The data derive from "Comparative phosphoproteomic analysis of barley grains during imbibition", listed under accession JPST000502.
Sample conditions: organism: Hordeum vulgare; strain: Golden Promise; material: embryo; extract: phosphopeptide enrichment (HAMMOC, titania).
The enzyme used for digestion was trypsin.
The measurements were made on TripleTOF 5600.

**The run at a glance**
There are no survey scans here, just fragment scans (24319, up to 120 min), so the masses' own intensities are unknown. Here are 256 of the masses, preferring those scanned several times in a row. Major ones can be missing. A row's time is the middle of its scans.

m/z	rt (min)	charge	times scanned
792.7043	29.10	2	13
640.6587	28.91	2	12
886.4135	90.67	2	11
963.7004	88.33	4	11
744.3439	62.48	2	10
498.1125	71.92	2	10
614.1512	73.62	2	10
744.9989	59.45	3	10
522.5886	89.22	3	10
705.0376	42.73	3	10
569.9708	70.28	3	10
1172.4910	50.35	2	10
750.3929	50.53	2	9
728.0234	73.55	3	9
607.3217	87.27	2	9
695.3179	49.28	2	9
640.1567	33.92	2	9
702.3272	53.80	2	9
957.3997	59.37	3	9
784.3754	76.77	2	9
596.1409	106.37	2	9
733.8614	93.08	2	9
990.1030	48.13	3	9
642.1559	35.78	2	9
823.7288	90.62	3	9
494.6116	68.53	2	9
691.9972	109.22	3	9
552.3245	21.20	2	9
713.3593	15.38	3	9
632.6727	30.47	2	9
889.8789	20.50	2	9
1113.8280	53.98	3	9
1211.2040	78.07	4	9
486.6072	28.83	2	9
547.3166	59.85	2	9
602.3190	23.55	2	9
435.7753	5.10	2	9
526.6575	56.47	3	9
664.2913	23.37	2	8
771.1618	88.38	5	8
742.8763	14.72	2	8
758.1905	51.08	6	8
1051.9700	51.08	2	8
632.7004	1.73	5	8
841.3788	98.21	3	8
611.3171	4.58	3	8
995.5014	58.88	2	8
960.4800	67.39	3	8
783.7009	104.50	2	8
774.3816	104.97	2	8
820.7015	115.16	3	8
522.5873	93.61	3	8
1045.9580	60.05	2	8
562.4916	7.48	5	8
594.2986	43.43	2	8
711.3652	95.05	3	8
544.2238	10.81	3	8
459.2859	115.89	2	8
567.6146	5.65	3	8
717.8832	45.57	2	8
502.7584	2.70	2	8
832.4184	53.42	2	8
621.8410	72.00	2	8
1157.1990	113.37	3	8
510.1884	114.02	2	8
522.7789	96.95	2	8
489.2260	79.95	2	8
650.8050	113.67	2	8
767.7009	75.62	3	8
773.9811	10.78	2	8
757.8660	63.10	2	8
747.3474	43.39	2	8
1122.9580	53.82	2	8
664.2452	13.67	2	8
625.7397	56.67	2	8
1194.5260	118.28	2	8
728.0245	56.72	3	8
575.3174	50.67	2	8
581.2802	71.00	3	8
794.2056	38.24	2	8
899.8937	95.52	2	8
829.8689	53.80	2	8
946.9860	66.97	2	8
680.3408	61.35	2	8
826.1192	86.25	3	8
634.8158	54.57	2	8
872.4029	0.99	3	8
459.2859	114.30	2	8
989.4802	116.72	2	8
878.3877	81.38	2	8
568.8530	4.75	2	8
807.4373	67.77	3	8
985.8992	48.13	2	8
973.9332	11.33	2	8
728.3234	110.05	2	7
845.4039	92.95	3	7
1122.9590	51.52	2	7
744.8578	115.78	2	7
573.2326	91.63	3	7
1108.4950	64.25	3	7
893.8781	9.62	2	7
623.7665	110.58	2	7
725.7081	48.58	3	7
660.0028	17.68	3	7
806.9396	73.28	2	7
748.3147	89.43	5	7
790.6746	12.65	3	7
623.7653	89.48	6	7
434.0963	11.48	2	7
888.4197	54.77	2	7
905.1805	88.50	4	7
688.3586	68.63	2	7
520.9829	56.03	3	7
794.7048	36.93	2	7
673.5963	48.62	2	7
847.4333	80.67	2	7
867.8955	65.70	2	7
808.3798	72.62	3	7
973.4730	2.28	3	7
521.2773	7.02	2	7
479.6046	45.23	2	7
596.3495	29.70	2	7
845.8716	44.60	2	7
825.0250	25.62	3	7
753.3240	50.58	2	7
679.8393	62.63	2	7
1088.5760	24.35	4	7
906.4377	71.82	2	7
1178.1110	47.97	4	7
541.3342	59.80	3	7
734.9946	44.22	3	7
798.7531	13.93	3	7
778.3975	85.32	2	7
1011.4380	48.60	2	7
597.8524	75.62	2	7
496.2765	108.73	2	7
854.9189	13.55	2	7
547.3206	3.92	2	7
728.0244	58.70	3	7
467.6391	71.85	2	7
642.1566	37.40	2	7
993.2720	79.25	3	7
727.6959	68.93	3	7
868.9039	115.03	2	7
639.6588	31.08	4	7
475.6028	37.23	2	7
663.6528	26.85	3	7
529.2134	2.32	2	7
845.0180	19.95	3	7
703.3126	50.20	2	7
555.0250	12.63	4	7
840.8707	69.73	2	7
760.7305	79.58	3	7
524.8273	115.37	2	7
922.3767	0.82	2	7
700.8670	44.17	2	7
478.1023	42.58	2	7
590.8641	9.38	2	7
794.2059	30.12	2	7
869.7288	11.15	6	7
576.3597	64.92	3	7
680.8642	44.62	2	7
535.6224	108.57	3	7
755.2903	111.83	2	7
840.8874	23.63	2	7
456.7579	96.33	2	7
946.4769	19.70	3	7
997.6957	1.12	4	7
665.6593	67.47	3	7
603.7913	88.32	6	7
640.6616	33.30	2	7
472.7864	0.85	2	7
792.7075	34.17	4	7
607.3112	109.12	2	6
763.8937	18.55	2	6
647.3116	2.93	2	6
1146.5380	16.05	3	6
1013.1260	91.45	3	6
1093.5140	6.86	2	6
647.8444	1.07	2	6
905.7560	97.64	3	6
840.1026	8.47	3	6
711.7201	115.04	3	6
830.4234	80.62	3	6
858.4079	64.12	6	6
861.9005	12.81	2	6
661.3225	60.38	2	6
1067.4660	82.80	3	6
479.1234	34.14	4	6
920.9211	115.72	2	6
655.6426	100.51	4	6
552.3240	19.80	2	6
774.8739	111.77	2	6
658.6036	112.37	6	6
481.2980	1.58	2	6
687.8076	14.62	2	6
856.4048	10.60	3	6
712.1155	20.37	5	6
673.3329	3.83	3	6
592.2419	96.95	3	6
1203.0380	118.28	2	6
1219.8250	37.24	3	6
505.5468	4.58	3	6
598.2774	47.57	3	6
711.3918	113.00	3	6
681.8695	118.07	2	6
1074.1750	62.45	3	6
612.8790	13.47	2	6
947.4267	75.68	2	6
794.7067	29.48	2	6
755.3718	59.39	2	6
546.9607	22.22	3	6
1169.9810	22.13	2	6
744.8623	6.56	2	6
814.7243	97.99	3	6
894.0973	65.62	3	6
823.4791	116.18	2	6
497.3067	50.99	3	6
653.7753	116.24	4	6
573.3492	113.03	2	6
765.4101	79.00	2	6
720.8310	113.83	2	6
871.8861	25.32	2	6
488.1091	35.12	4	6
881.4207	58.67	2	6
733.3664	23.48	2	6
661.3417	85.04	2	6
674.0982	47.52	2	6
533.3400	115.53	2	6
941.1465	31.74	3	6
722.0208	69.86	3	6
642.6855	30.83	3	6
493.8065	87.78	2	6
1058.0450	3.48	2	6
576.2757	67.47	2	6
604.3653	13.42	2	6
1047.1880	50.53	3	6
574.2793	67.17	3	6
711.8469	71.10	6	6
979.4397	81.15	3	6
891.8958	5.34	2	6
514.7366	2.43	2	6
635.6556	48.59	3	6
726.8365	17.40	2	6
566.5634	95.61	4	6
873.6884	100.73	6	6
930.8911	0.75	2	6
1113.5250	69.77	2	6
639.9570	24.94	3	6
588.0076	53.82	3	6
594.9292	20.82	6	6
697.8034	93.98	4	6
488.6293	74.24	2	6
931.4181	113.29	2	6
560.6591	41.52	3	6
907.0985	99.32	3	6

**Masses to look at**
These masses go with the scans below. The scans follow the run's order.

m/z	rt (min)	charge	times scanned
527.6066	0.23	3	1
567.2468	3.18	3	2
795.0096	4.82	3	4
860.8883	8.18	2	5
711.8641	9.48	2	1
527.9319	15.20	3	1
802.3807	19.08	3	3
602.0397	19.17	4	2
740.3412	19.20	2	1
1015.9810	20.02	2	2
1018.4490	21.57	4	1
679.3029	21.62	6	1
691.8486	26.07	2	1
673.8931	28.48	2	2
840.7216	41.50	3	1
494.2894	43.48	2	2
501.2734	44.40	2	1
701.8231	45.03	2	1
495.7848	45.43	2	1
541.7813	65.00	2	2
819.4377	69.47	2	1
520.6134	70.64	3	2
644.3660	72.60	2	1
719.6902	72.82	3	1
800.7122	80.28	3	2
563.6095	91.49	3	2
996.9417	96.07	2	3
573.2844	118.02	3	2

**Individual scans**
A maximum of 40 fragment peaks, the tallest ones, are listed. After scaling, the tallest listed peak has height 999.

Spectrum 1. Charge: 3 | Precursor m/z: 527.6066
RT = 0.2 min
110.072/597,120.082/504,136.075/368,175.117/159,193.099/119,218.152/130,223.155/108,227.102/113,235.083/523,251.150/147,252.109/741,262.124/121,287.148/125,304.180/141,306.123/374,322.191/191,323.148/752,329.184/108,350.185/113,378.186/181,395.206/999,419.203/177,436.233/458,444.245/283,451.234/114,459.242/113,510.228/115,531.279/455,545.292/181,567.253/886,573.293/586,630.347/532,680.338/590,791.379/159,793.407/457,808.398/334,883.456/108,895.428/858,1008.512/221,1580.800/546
Match: NHAIHISQIGDGYR
Estimated probability: 90%
Fragment annotation: imm H (110.072); imm Y (136.075); y1 (175.117); int IH-CO (223.155); b2-NH3 (235.083); int IH (251.150); b2 (252.109); b5(2+) (287.148); b3-NH3 (306.123); b3 (323.148); int ISQ (329.184); y3 (395.206); b4-NH3 (419.203); b4 (436.233); b8(2+) (451.234); y4 (510.228); a5 (545.292); y5 (567.253); b5 (573.293); y6 (680.338); y7-NH3 (791.379); y7 (808.398); b8-H2O (883.456); y8 (895.428); y9 (1008.512); parent (1580.800)

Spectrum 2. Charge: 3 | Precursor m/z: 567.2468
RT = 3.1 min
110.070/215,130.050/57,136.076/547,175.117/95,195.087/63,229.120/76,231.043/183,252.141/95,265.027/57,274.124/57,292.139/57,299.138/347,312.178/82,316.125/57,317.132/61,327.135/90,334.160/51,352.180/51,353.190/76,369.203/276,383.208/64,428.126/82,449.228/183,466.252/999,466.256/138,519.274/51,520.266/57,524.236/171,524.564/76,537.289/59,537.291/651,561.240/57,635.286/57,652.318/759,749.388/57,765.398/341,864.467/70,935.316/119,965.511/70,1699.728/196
Match: YYC(gsh)TVIDAPGHR
Estimated probability: 90%
Fragment annotation: imm H (110.070); imm Y (136.076); y1 (175.117); int GH (195.087); int ID (229.120); int PGH (292.139); a2 (299.138); y2 (312.178); b2 (327.135); y3 (369.203); y7(2+) (383.208); y4-NH3 (449.228); y4 (466.252); y5-NH3 (520.266); y5 (537.289); parent-H2O(3+) (561.240); y6-NH3 (635.286); y6 (652.318); y7 (765.398); y8 (864.467); b5 (935.316); y9 (965.511); parent (1699.728)

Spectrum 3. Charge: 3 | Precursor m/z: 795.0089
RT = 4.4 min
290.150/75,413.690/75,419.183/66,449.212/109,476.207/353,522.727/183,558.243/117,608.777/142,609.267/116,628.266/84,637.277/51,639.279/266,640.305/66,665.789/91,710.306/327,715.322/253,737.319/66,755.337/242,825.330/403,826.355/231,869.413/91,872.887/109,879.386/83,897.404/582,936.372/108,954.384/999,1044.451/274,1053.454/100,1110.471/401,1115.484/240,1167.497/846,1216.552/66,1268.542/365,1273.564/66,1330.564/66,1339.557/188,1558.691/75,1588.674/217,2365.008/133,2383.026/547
Match: RPGEEADAAMATGGVEDSYGEDR
Estimated probability: 90%
Fragment annotation: y2 (290.150); b8(2+) (413.690); y3 (419.183); b9(2+) (449.212); y4 (476.207); y5 (639.279); b6 (640.305); b7-H2O (737.319); b7 (755.337); b8 (826.355); a9 (869.413); b18(2+) (872.887); b9-H2O (879.386); b9 (897.404); parent (2383.026)

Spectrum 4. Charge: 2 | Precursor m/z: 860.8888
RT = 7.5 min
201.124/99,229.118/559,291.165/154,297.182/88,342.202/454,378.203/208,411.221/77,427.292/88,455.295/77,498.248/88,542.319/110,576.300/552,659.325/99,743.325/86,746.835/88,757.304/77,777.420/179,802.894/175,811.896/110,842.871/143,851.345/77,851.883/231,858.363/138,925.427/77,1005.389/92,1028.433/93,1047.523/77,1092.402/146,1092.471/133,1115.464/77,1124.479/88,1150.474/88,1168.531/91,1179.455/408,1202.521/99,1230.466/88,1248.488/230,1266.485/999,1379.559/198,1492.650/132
Match: VELLSSSM(ox)TT(ph)PTSSGK
Estimated probability: 95%
Fragment annotation: a2 (201.124); b2 (229.118); y3 (291.165); b3 (342.202); y4 (378.203); a4 (427.292); b4 (455.295); b5 (542.319); y6 (576.300); y7-H3PO4 (659.325); y14(2+) (746.835); y7 (757.304); parent-H3PO4(2+) (811.896); parent-H2O(2+) (851.883); y8 (858.363); y9 (1005.389); y10-CH4SO (1028.433); b10-H3PO4 (1047.523); y11-CH4SO (1115.464); y12-H3PO4 (1168.531); y11 (1179.455); y12-H2O (1248.488); y12 (1266.485); y13 (1379.559); y14 (1492.650)

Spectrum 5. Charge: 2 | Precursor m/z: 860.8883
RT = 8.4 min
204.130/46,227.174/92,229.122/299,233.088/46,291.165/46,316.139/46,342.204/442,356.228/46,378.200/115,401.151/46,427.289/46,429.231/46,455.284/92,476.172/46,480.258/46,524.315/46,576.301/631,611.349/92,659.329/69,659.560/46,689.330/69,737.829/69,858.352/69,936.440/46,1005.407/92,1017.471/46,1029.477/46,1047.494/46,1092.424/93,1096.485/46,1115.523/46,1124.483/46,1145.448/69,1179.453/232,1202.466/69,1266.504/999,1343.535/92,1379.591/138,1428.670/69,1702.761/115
The same precursor as scan 4. The peaks in common include that scan's b4, y3, y4, y6, y8, y9, y11 and y12.
Match: VELLSSSM(ox)TT(ph)PTSSGK
Estimated probability: 90%
Not ruled out: VELLSSSM(ox)T(ph)TPTSSGK [10%]
Positional isomers that this scan does not fully resolve.
Fragment annotation (best match): int LL (227.174); b2 (229.122); y3 (291.165); b3 (342.204); y4 (378.200); b4 (455.284); b5-H2O (524.315); y6 (576.301); b6-H2O (611.349); y7-H3PO4 (659.329); y14-H2O(2+) (737.829); y8 (858.352); y9 (1005.407); b10-H3PO4 (1047.494); y10 (1092.424); y11 (1179.453); y12 (1266.504); y13 (1379.591); y14-CH4SO (1428.670)

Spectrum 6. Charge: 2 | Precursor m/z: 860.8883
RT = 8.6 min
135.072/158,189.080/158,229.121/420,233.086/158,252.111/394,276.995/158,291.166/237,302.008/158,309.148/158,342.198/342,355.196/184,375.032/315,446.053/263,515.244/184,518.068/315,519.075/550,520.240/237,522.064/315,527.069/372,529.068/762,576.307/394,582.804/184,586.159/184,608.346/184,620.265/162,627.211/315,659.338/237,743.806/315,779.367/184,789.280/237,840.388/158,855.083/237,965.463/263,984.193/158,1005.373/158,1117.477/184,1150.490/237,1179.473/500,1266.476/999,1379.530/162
The same precursor as scan 5 and at about the same time. Recurring here: that scan's b2, b3, y3, y6, y11 and y12.
Match: VELLSSSM(ox)TT(ph)PTSSGK
Estimated probability: 80%
Fragment annotation: b2 (229.121); y3 (291.166); b3 (342.198); y6 (576.307); y7-H3PO4 (659.338); y11 (1179.473); y12 (1266.476)

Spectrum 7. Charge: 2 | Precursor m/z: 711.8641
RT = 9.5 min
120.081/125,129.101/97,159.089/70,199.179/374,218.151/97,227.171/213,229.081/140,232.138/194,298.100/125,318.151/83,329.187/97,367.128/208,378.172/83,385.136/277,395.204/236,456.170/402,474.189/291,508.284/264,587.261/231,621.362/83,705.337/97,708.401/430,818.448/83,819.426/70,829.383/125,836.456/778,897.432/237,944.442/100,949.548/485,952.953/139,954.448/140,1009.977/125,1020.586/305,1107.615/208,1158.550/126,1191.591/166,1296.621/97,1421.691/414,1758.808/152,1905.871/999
Match: (ac)-GESSALQSILYGR
Estimated probability: 99%
Fragment annotation: b2 (229.081); y2 (232.138); b3-H2O (298.100); y3-NH3 (378.172); b4-H2O (385.136); y3 (395.204); b5-H2O (456.170); b5 (474.189); y4 (508.284); b6 (587.261); y5 (621.362); y6 (708.401); y7-H2O (818.448); y7-NH3 (819.426); y7 (836.456); b9-H2O (897.432); y8 (949.548); y9 (1020.586); y10 (1107.615); b11 (1191.591)

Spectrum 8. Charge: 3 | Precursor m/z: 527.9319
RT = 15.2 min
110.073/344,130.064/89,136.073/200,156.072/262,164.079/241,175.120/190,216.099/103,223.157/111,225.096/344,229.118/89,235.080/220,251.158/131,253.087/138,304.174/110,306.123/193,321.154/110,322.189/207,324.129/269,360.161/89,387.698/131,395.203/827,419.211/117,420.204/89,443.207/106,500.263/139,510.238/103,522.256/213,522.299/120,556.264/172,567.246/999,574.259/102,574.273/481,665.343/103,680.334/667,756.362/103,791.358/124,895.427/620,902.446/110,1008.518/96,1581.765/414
Compared with scan 1, the neutral mass is about 0.98 Da heavier. Recurring here: scan 1's y1, y3, y4, y5, y6, y8 and y9. Moved by the same mass: scan 1's b3 to 324.129, b5 to 574.273.
Match: N(deam)HAIHISQIGDGYR
Estimated probability: 99%
Fragment annotation: imm H (110.073); imm Y (136.073); y1 (175.120); int SQ (216.099); a2 (225.096); b2-H2O (235.080); b3-H2O (306.123); y2-NH3 (321.154); int HAI (322.189); b3 (324.129); b7(2+) (387.698); y3 (395.203); b8-NH3(2+) (443.207); y4 (510.238); parent-NH3(3+) (522.256); b5-H2O (556.264); y5 (567.246); b5 (574.273); y12(2+) (665.343); y6 (680.334); y7-NH3 (791.358); y8 (895.427); b8 (902.446); y9 (1008.518); parent (1581.765)

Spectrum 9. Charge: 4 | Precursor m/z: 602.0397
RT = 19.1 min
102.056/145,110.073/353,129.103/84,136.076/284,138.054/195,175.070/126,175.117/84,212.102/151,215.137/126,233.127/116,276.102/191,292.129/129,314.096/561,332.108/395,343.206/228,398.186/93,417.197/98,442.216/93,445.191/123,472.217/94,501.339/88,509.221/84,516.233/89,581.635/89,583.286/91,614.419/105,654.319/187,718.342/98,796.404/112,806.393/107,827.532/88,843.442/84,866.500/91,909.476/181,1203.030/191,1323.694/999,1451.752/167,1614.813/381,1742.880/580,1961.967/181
Match: DSEIAM(ox)GAYQPYHLANREPAR
Estimated probability: 99%
Fragment annotation: imm E (102.056); imm H (110.073); imm Y (136.076); a2 (175.070); y1 (175.117); int AM(ox)G (276.102); int YQ (292.129); b3-H2O (314.096); b3 (332.108); y3 (343.206); a4 (417.197); b4 (445.191); b5 (516.233); y15(3+) (581.635); y17(3+) (654.319); y7-NH3 (796.404); y14(2+) (843.442); y8-NH3 (909.476); y11 (1323.694); y12 (1451.752); y13 (1614.813); y15 (1742.880)

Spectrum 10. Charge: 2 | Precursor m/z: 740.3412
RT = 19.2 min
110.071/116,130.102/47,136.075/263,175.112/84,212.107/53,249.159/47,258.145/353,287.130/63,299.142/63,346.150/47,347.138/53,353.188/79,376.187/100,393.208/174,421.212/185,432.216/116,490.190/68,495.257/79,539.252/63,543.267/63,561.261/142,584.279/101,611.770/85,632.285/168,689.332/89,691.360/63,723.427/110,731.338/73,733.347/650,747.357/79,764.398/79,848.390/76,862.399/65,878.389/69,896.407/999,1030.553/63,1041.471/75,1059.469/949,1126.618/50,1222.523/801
Match: SGIYYYTAEQER
Estimated probability: 99%
Fragment annotation: imm Y (136.075); b3 (258.145); y2-NH3 (287.130); b4 (421.212); y3 (432.216); y4 (561.261); b5 (584.279); y9(2+) (611.770); parent-H2O(2+) (731.338); y6 (733.347); b7 (848.390); y7-H2O (878.389); y7 (896.407); y8-H2O (1041.471); y8 (1059.469); y9 (1222.523)

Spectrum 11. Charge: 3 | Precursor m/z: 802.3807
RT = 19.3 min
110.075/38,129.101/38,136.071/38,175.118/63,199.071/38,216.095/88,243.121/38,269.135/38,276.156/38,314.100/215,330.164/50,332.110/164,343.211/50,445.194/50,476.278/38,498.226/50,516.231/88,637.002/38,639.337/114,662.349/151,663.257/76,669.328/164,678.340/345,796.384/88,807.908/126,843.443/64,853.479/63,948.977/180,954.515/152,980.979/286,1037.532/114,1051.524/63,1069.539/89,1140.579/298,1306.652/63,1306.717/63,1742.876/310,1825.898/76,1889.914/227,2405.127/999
Same neutral mass as scan 9, at another charge and at about the same time. Shared peaks include that scan's b3, b4, b5, y1, y3, y14(2+) and y15.
Match: DSEIAM(ox)GAYQPYHLANREPAR
Estimated probability: 90%
Fragment annotation: y1 (175.118); b3-H2O (314.100); b3 (332.110); y3 (343.211); b4 (445.194); b5-H2O (498.226); b5 (516.231); y11(2+) (662.349); b6 (663.257); parent-H2O(3+) (796.384); y13(2+) (807.908); y14(2+) (843.443); y17-CH4SO(2+) (948.977); y17(2+) (980.979); y18(2+) (1037.532); y11-NH3 (1306.652); y15 (1742.876); y16 (1889.914); parent (2405.127)

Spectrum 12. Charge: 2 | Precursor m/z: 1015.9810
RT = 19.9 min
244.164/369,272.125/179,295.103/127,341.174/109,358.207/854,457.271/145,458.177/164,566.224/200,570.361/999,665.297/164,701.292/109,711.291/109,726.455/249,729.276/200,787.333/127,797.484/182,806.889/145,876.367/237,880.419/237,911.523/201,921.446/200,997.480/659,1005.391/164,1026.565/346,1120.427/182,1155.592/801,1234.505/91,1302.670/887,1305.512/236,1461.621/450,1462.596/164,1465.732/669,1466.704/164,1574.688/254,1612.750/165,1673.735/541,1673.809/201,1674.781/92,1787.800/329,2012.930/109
Match: DGVFM(ox)YFEDNAGVIVNPK
Estimated probability: 95%
Fragment annotation: y2 (244.164); b3 (272.125); y3 (358.207); y4 (457.271); int FM(ox)Y (458.177); b5 (566.224); y5 (570.361); b6-H2O (711.291); y7 (726.455); y8 (797.484); y14(2+) (806.889); b7 (876.367); y15(2+) (880.419); y9 (911.523); y16-NH3(2+) (921.446); b8 (1005.391); y10 (1026.565); b9 (1120.427); y11 (1155.592); y12 (1302.670); b11 (1305.512); b13 (1461.621); y13 (1465.732); b14 (1574.688); y14 (1612.750); b15 (1673.735); b16 (1787.800)

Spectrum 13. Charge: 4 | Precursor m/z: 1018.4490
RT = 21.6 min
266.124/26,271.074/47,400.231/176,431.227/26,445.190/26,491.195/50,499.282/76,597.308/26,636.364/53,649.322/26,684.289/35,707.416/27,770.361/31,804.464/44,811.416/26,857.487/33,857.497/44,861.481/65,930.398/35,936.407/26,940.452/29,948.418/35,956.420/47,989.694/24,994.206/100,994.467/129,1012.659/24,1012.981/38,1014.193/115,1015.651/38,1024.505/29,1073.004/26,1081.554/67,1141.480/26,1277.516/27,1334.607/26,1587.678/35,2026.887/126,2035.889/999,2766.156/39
Match: ESHHQTEVTQKPVFDHQDS(ph)FSNDSEGYGPAHVPQR
Estimated probability: 25%
Not ruled out: ESHHQTEVTQKPVFDHQDSFS(ph)NDSEGYGPAHVPQR [25%]
Positional isomers that this scan does not fully resolve.
Fragment annotation (best match): y3 (400.231); b4 (491.195); y5 (636.364); y12(2+) (649.322); y8 (861.481); b8-H2O (930.398); b8 (948.418); parent-NH3(4+) (1014.193); y10 (1081.554); y24-H3PO4(2+) (1334.607); parent(2+) (2035.889); y24 (2766.156)

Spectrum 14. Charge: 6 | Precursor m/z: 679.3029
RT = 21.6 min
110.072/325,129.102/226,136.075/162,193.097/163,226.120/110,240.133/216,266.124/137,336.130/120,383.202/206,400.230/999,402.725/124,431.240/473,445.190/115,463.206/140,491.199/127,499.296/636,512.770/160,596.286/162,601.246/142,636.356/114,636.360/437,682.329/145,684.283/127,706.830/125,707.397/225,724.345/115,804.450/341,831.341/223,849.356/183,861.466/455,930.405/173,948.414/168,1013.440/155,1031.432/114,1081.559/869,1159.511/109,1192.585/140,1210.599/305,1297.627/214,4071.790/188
Match: ESHHQTEVTQKPVFDHQDS(ph)FSNDSEGYGPAHVPQR
Estimated probability: 35%
Not ruled out: ESHHQTEVT(ph)QKPVFDHQDSFSNDSEGYGPAHVPQR [25%]; ESHHQTEVTQKPVFDHQDSFS(ph)NDSEGYGPAHVPQR [25%]
Positional isomers that this scan does not fully resolve.
Fragment annotation (best match): imm H (110.072); imm Y (136.075); int PQ (226.120); int HQ (266.124); b3-H2O (336.130); y3-NH3 (383.202); y3 (400.230); y7(2+) (402.725); y8(2+) (431.240); a4 (463.206); b4 (491.199); y4 (499.296); y9(2+) (512.770); int PVFDH (596.286); b5-H2O (601.246); y5 (636.356); y13(2+) (706.830); y6 (707.397); int PVFDHQ (724.345); y7 (804.450); b7-H2O (831.341); b7 (849.356); y8 (861.466); b8-H2O (930.405); b8 (948.414); y10 (1081.559); b10-H2O (1159.511); y11-H2O (1192.585); y11 (1210.599); y12 (1297.627)

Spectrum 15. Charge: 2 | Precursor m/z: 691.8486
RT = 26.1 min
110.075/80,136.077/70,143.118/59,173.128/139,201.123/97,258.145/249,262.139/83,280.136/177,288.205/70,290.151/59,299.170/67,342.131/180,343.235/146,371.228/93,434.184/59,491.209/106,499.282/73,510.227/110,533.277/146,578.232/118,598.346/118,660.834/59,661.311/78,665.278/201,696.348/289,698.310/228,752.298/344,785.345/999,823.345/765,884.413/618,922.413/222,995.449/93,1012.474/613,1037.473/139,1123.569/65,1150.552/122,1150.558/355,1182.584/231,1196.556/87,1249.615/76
Match: SLGLQVSSTGYDR
Estimated probability: 99%
Fragment annotation: imm Y (136.077); a2 (173.128); b2 (201.123); b3 (258.145); y2 (290.151); int GLQ (299.170); a4 (343.235); b4 (371.228); b5 (499.282); y4 (510.227); b6 (598.346); y6 (698.310); y7 (785.345); y8 (884.413); y9-NH3 (995.449); y9 (1012.474); y11 (1182.584)
Likely interfering peptide: AHAPGVYPDELVASSSGGDDK, charge 3, m/z 691.33; its peaks: y2 (262.139); y5 (491.209); b7 (696.348); y9 (823.345); y10 (922.413); b10 (1037.473); b11 (1150.552); b12 (1249.615)

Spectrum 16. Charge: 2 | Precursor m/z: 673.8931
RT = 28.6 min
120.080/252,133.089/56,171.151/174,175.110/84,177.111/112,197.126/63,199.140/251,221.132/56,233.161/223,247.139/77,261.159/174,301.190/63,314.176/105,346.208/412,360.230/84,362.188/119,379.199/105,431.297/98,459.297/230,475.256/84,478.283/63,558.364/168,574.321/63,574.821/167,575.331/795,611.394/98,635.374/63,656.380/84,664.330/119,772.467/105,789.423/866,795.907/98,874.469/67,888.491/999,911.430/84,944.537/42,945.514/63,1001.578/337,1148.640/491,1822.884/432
Match: VVFLVDVPVFGR
Estimated probability: 99%
Fragment annotation: imm F (120.080); a2 (171.151); int FL (261.159); b3 (346.208); int VFL (360.230); y3-NH3 (362.188); b4 (459.297); int FLVD (475.256); y4 (478.283); b5 (558.364); y10(2+) (574.821); y5 (575.331); b7 (772.467); y7 (789.423); y8 (888.491); y9 (1001.578); y10 (1148.640)

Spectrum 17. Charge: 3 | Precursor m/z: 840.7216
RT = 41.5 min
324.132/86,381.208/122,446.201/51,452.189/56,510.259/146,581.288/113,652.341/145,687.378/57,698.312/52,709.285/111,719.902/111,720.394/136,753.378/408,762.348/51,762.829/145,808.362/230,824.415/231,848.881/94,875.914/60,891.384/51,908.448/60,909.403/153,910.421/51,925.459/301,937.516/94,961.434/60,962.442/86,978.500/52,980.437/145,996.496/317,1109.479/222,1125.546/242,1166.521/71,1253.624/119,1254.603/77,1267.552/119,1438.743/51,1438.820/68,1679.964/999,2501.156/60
Match: DAGAHGAQVTAEGTEEATATAAEYAK
Estimated probability: 90%
Fragment annotation: y3 (381.208); b10-NH3(2+) (446.201); b5 (452.189); y4 (510.259); y5 (581.288); y6 (652.341); b15(2+) (698.312); y7 (753.378); y15-H2O(2+) (762.348); b16(2+) (762.829); y8 (824.415); b18(2+) (848.881); b10-NH3 (891.384); y9-NH3 (908.448); y9 (925.459); b11-H2O (961.434); b11-NH3 (962.442); y10-H2O (978.500); y10 (996.496); y11 (1125.546); y12 (1254.603)

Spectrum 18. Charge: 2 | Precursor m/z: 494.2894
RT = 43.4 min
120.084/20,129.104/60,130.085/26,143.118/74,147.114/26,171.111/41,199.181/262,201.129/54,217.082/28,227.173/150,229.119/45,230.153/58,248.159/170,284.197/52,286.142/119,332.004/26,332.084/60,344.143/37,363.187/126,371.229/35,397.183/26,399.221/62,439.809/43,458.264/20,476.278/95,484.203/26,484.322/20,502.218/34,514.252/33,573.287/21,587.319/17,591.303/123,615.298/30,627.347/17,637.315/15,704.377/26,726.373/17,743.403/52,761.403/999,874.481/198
Match: IIGIDIDTK
Estimated probability: 99%
Fragment annotation: y1-NH3 (130.085); int IG-CO (143.118); y1 (147.114); int IG (171.111); a2 (199.181); int DT (217.082); b2 (227.173); int ID (229.119); y2-H2O (230.153); y2 (248.159); b3 (284.197); int GID (286.142); int DID (344.143); y3 (363.187); int IGID (399.221); y4-H2O (458.264); y4 (476.278); y5-H2O (573.287); y5 (591.303); y6 (704.377); y7-H2O (743.403); y7 (761.403); y8 (874.481)

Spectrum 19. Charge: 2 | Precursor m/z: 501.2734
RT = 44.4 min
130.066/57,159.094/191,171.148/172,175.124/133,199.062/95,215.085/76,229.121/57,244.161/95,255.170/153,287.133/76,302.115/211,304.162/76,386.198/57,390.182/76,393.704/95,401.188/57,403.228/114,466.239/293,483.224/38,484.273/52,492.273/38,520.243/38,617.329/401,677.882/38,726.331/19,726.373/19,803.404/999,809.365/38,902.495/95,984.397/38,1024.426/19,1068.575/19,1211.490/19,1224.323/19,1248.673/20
Match: VVWDVVER
Estimated probability: 95%
Fragment annotation: imm W (159.094); a2 (171.148); y2-NH3 (287.133); int WD (302.115); y2 (304.162); y3-NH3 (386.198); y3 (403.228); parent-H2O(2+) (492.273); y5 (617.329); y6 (803.404)

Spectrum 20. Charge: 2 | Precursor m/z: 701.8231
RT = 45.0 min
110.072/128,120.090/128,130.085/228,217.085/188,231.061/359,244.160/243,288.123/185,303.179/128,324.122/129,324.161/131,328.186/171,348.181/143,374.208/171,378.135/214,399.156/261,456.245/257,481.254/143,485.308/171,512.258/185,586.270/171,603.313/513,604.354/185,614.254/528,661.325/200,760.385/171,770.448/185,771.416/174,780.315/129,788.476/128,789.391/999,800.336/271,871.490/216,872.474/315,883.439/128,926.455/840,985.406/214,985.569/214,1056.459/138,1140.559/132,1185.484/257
Match: DDFVHWANAEAK
Estimated probability: 99%
Fragment annotation: imm H (110.072); y1-NH3 (130.085); b2 (231.061); b3 (378.135); y6 (603.313); b5 (614.254); y7 (789.391); b6 (800.336); y8 (926.455); b8 (985.406); b9 (1056.459); b10 (1185.484)

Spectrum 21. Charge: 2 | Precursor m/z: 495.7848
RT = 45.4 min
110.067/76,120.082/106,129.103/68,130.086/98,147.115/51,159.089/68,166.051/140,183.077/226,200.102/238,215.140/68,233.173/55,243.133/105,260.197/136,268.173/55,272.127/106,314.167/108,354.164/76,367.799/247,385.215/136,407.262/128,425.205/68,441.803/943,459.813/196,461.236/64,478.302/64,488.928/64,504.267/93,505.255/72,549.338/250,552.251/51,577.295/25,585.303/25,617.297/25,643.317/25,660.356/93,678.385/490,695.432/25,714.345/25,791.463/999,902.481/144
Match: AQLEAAFLK
Estimated probability: 99%
Fragment annotation: imm F (120.082); y1-H2O (129.103); y1-NH3 (130.086); b2-NH3 (183.077); b2 (200.102); int LE-CO (215.140); int LE (243.133); y2 (260.197); y3 (407.262); b4-NH3 (425.205); y4 (478.302); y5 (549.338); y6 (678.385); b7-NH3 (714.345); y7 (791.463)

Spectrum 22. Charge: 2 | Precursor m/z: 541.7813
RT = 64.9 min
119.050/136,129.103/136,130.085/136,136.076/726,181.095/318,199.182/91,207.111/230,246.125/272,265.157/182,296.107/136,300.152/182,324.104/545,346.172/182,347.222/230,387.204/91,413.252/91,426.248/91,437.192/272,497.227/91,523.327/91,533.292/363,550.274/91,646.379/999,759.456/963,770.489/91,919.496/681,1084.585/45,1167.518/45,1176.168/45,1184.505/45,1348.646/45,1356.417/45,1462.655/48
Match: YC(cam)LLGELSK
Estimated probability: 99%
Fragment annotation: y1-H2O (129.103); y1-NH3 (130.085); imm Y (136.076); a2 (296.107); b2 (324.104); y3 (347.222); b3 (437.192); y5 (533.292); b4 (550.274); y6 (646.379); y7 (759.456); y8 (919.496)

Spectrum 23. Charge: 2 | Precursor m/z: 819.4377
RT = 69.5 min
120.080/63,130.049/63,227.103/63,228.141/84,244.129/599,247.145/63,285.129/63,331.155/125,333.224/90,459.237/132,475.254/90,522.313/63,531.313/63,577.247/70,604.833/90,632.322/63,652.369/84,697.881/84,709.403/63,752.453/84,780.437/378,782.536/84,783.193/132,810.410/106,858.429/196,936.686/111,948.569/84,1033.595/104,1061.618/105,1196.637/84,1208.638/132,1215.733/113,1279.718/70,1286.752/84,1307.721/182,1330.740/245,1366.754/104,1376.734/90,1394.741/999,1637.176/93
Match: GDRLPLGAPALM(ox)VSPQ
Estimated probability: 99%
Fragment annotation: y1-NH3 (130.049); y2-NH3 (227.103); y2 (244.129); y3 (331.155); b11-H2O(2+) (522.313); b11(2+) (531.313); b12(2+) (604.833); b6 (652.369); b14(2+) (697.881); b7 (709.403); b8 (780.437); y8 (858.429); b11 (1061.618); y12 (1196.637); b12 (1208.638); a13 (1279.718); b13 (1307.721); a14 (1366.754); b14-H2O (1376.734); b14 (1394.741)

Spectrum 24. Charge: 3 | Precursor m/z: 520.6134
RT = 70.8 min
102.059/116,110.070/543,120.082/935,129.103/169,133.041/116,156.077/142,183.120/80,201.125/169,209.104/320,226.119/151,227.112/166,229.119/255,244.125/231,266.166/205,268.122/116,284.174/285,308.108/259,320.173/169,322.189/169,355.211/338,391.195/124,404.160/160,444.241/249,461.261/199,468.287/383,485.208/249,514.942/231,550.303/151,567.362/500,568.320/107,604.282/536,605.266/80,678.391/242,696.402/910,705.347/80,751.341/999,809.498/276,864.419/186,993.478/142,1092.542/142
Match: KDSLC(cam)FIEVIAHK
Estimated probability: 99%
Fragment annotation: imm H (110.070); imm F (120.082); y1-H2O (129.103); int SL (201.125); int AH (209.104); b2-H2O (226.119); int EV (229.119); b2 (244.125); y2 (284.174); int C(cam)F (308.108); int IAH (322.189); y3 (355.211); b4 (444.241); y4 (468.287); parent-NH3(3+) (514.942); y5 (567.362); b5 (604.282); y6-H2O (678.391); y6 (696.402); b6 (751.341); y7 (809.498); b7 (864.419); b8 (993.478); b9 (1092.542)

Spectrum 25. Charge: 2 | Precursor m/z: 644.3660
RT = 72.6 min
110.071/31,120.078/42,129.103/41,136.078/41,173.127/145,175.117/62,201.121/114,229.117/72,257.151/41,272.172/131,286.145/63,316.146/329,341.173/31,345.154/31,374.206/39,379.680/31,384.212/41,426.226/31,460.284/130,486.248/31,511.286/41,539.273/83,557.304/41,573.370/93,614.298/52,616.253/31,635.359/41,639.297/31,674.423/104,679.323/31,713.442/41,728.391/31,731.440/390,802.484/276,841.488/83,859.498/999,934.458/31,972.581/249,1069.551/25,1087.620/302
Match: SLDLGAGTLSVVR
Estimated probability: 99%
Fragment annotation: a2 (173.127); y1 (175.117); b2 (201.121); int LD (229.117); b3 (316.146); y4 (460.284); b5 (486.248); b6-H2O (539.273); b6 (557.304); y5 (573.370); parent-H2O(2+) (635.359); y6 (674.423); y7-H2O (713.442); y7 (731.440); y8 (802.484); y9-H2O (841.488); y9 (859.498); y10 (972.581); y11 (1087.620)

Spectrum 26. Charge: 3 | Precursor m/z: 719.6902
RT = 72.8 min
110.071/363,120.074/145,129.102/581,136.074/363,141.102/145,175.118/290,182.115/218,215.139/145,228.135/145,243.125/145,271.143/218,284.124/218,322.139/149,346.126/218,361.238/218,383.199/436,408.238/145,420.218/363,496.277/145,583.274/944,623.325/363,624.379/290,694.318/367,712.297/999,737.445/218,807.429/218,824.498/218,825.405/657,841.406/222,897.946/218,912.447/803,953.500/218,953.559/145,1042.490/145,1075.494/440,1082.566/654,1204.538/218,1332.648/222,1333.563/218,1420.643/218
Match: KLPGEVISEEYSLEYGTDK
Estimated probability: 99%
Fragment annotation: y1-H2O (129.102); imm Y (136.074); int PGE (284.124); int YGT (322.139); int SEE (346.126); int PGEVI (496.277); y5 (583.274); b11(2+) (623.325); b6 (624.379); y6-H2O (694.318); b7 (737.445); b8 (824.498); y7 (825.405); b16(2+) (897.946); y8 (912.447); y9 (1075.494); b10 (1082.566); y10 (1204.538); b12 (1332.648); y11 (1333.563)

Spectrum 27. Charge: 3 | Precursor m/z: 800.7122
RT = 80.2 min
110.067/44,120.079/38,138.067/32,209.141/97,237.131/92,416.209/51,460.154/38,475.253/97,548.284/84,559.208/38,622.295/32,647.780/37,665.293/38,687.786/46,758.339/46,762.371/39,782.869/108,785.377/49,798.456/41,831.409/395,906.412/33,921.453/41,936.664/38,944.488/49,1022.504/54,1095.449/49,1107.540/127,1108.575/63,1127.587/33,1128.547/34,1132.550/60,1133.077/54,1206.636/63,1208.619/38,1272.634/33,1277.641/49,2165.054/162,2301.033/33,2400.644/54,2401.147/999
Match: VPC(cam)SDPLC(cam)GHAVYLPLSGC(cam)AAR
Estimated probability: 90%
Fragment annotation: y8(2+) (416.209); b5 (559.208); b14(2+) (785.377); y8 (831.409); y17(2+) (921.453); y9 (944.488); y19(2+) (1022.504); y10 (1107.540); y11 (1206.636); y12 (1277.641); y21 (2301.033)

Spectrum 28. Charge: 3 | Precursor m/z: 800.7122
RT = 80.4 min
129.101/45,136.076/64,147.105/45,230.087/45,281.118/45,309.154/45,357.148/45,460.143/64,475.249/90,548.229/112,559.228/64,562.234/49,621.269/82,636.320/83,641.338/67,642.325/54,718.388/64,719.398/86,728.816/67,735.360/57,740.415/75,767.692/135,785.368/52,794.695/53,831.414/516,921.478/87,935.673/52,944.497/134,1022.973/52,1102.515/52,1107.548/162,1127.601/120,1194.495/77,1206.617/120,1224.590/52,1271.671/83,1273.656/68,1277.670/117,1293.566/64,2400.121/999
Same precursor as scan 27 and at about the same time. Shared peaks include that scan's b14(2+), y8, y9, y10 and y11.
Match: VPC(cam)SDPLC(cam)GHAVYLPLSGC(cam)AAR
Estimated probability: 90%
Fragment annotation: imm Y (136.076); b5 (559.228); b10(2+) (562.234); y6 (621.269); b13(2+) (728.816); y21(3+) (767.692); b14(2+) (785.368); parent-H2O(3+) (794.695); y8 (831.414); y17(2+) (921.478); y9 (944.497); y20(2+) (1102.515); y10 (1107.548); b11 (1194.495); y11 (1206.617); y12 (1277.670); b12 (1293.566); parent (2400.121)

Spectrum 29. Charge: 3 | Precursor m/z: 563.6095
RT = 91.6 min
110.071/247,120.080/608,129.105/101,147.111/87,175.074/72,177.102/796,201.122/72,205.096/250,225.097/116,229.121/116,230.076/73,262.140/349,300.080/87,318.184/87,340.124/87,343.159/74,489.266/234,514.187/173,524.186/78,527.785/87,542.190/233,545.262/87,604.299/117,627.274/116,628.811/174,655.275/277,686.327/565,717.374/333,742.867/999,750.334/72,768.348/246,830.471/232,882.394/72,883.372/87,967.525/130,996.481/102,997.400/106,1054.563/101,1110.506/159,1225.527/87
Match: GFLDSDSHLLDNIDK
Estimated probability: 99%
Fragment annotation: imm H (110.071); imm F (120.080); y1 (147.111); a2 (177.102); int LD-CO (201.122); b2 (205.096); int SH (225.097); int LD (229.121); int DN (230.076); y2 (262.140); b3 (318.184); int DSH (340.124); y4 (489.266); y9(2+) (527.785); y5 (604.299); y11(2+) (628.811); y12(2+) (686.327); y6 (717.374); y13(2+) (742.867); y7 (830.471); y8 (967.525); y9 (1054.563)

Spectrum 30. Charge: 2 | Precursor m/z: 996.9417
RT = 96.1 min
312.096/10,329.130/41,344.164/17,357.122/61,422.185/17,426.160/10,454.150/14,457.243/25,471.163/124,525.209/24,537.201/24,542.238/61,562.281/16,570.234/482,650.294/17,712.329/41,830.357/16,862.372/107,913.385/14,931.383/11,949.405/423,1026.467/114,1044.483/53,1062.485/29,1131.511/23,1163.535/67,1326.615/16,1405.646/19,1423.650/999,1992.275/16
Match: QVY(ph)VPSM(ox)SPSDIYASPR
Estimated probability: 60%
Fragment annotation: b3 (471.163); a4 (542.238); b4 (570.234); y13(2+) (712.329); y13-H2O (1405.646); y13 (1423.650)

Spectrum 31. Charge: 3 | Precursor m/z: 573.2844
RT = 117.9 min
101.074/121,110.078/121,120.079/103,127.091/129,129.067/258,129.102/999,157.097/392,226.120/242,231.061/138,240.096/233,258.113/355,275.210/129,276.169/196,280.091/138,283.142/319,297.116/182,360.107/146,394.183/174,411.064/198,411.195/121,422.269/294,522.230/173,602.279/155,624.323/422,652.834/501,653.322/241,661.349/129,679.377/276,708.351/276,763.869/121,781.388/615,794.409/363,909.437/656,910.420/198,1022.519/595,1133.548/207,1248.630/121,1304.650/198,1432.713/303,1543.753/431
Match: GVEQGPQIDDEQFKK
Estimated probability: 99%
Fragment annotation: imm F (120.079); a2 (129.102); b2 (157.097); int PQ (226.120); int DD (231.061); y2 (275.210); int QGP (283.142); int DDE (360.107); y3 (422.269); y10(2+) (624.323); y11(2+) (652.834); y5 (679.377); y12-NH3(2+) (708.351); y13(2+) (781.388); y6 (794.409); y7 (909.437); y8 (1022.519); y9-NH3 (1133.548); y11 (1304.650); y12 (1432.713); y13-H2O (1543.753)

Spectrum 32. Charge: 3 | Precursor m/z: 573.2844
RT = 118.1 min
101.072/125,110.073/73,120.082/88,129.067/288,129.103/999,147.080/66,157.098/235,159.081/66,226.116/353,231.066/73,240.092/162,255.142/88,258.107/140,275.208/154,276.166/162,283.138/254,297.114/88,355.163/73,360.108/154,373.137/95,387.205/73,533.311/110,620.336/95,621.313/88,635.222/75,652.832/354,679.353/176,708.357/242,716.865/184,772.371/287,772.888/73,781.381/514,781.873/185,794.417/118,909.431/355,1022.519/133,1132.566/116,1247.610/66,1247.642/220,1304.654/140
Same precursor as scan 31 and at about the same time. Recurring here: that scan's b2, y2, y6, y7, y8, y11, y11(2+) and y13(2+).
Match: GVEQGPQIDDEQFKK
Estimated probability: 99%
Fragment annotation: imm Q (101.072); imm F (120.082); a2 (129.103); b2 (157.098); y2 (275.208); int DDE (360.108); int DEQ (373.137); y4-NH3 (533.311); y11(2+) (652.832); y12-NH3(2+) (708.357); y12(2+) (716.865); y13-H2O(2+) (772.371); y13(2+) (781.381); y6 (794.417); y7 (909.431); y8 (1022.519); y9-H2O (1132.566); y10 (1247.642); y11 (1304.654)

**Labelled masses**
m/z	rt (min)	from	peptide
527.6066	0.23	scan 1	NHAIHISQIGDGYR
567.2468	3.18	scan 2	YYC(gsh)TVIDAPGHR
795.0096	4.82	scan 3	RPGEEADAAMATGGVEDSYGEDR
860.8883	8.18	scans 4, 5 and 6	VELLSSSM(ox)TT(ph)PTSSGK
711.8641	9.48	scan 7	(ac)-GESSALQSILYGR
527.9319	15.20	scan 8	N(deam)HAIHISQIGDGYR
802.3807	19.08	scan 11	DSEIAM(ox)GAYQPYHLANREPAR
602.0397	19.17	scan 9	DSEIAM(ox)GAYQPYHLANREPAR
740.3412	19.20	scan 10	SGIYYYTAEQER
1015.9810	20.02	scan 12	DGVFM(ox)YFEDNAGVIVNPK
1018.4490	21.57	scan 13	ESHHQTEVTQKPVFDHQDS(ph)FSNDSEGYGPAHVPQR (only a guess)
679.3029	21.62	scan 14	ESHHQTEVTQKPVFDHQDS(ph)FSNDSEGYGPAHVPQR (site uncertain)
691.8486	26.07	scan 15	SLGLQVSSTGYDR
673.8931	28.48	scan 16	VVFLVDVPVFGR
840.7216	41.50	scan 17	DAGAHGAQVTAEGTEEATATAAEYAK
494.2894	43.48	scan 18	IIGIDIDTK
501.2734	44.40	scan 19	VVWDVVER
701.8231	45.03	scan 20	DDFVHWANAEAK
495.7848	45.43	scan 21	AQLEAAFLK
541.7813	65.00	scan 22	YC(cam)LLGELSK
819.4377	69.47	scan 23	GDRLPLGAPALM(ox)VSPQ
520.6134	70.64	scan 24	KDSLC(cam)FIEVIAHK
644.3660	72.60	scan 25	SLDLGAGTLSVVR
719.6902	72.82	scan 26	KLPGEVISEEYSLEYGTDK
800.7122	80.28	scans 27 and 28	VPC(cam)SDPLC(cam)GHAVYLPLSGC(cam)AAR
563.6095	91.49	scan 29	GFLDSDSHLLDNIDK
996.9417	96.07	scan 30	QVY(ph)VPSM(ox)SPSDIYASPR (uncertain)
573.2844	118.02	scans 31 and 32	GVEQGPQIDDEQFKK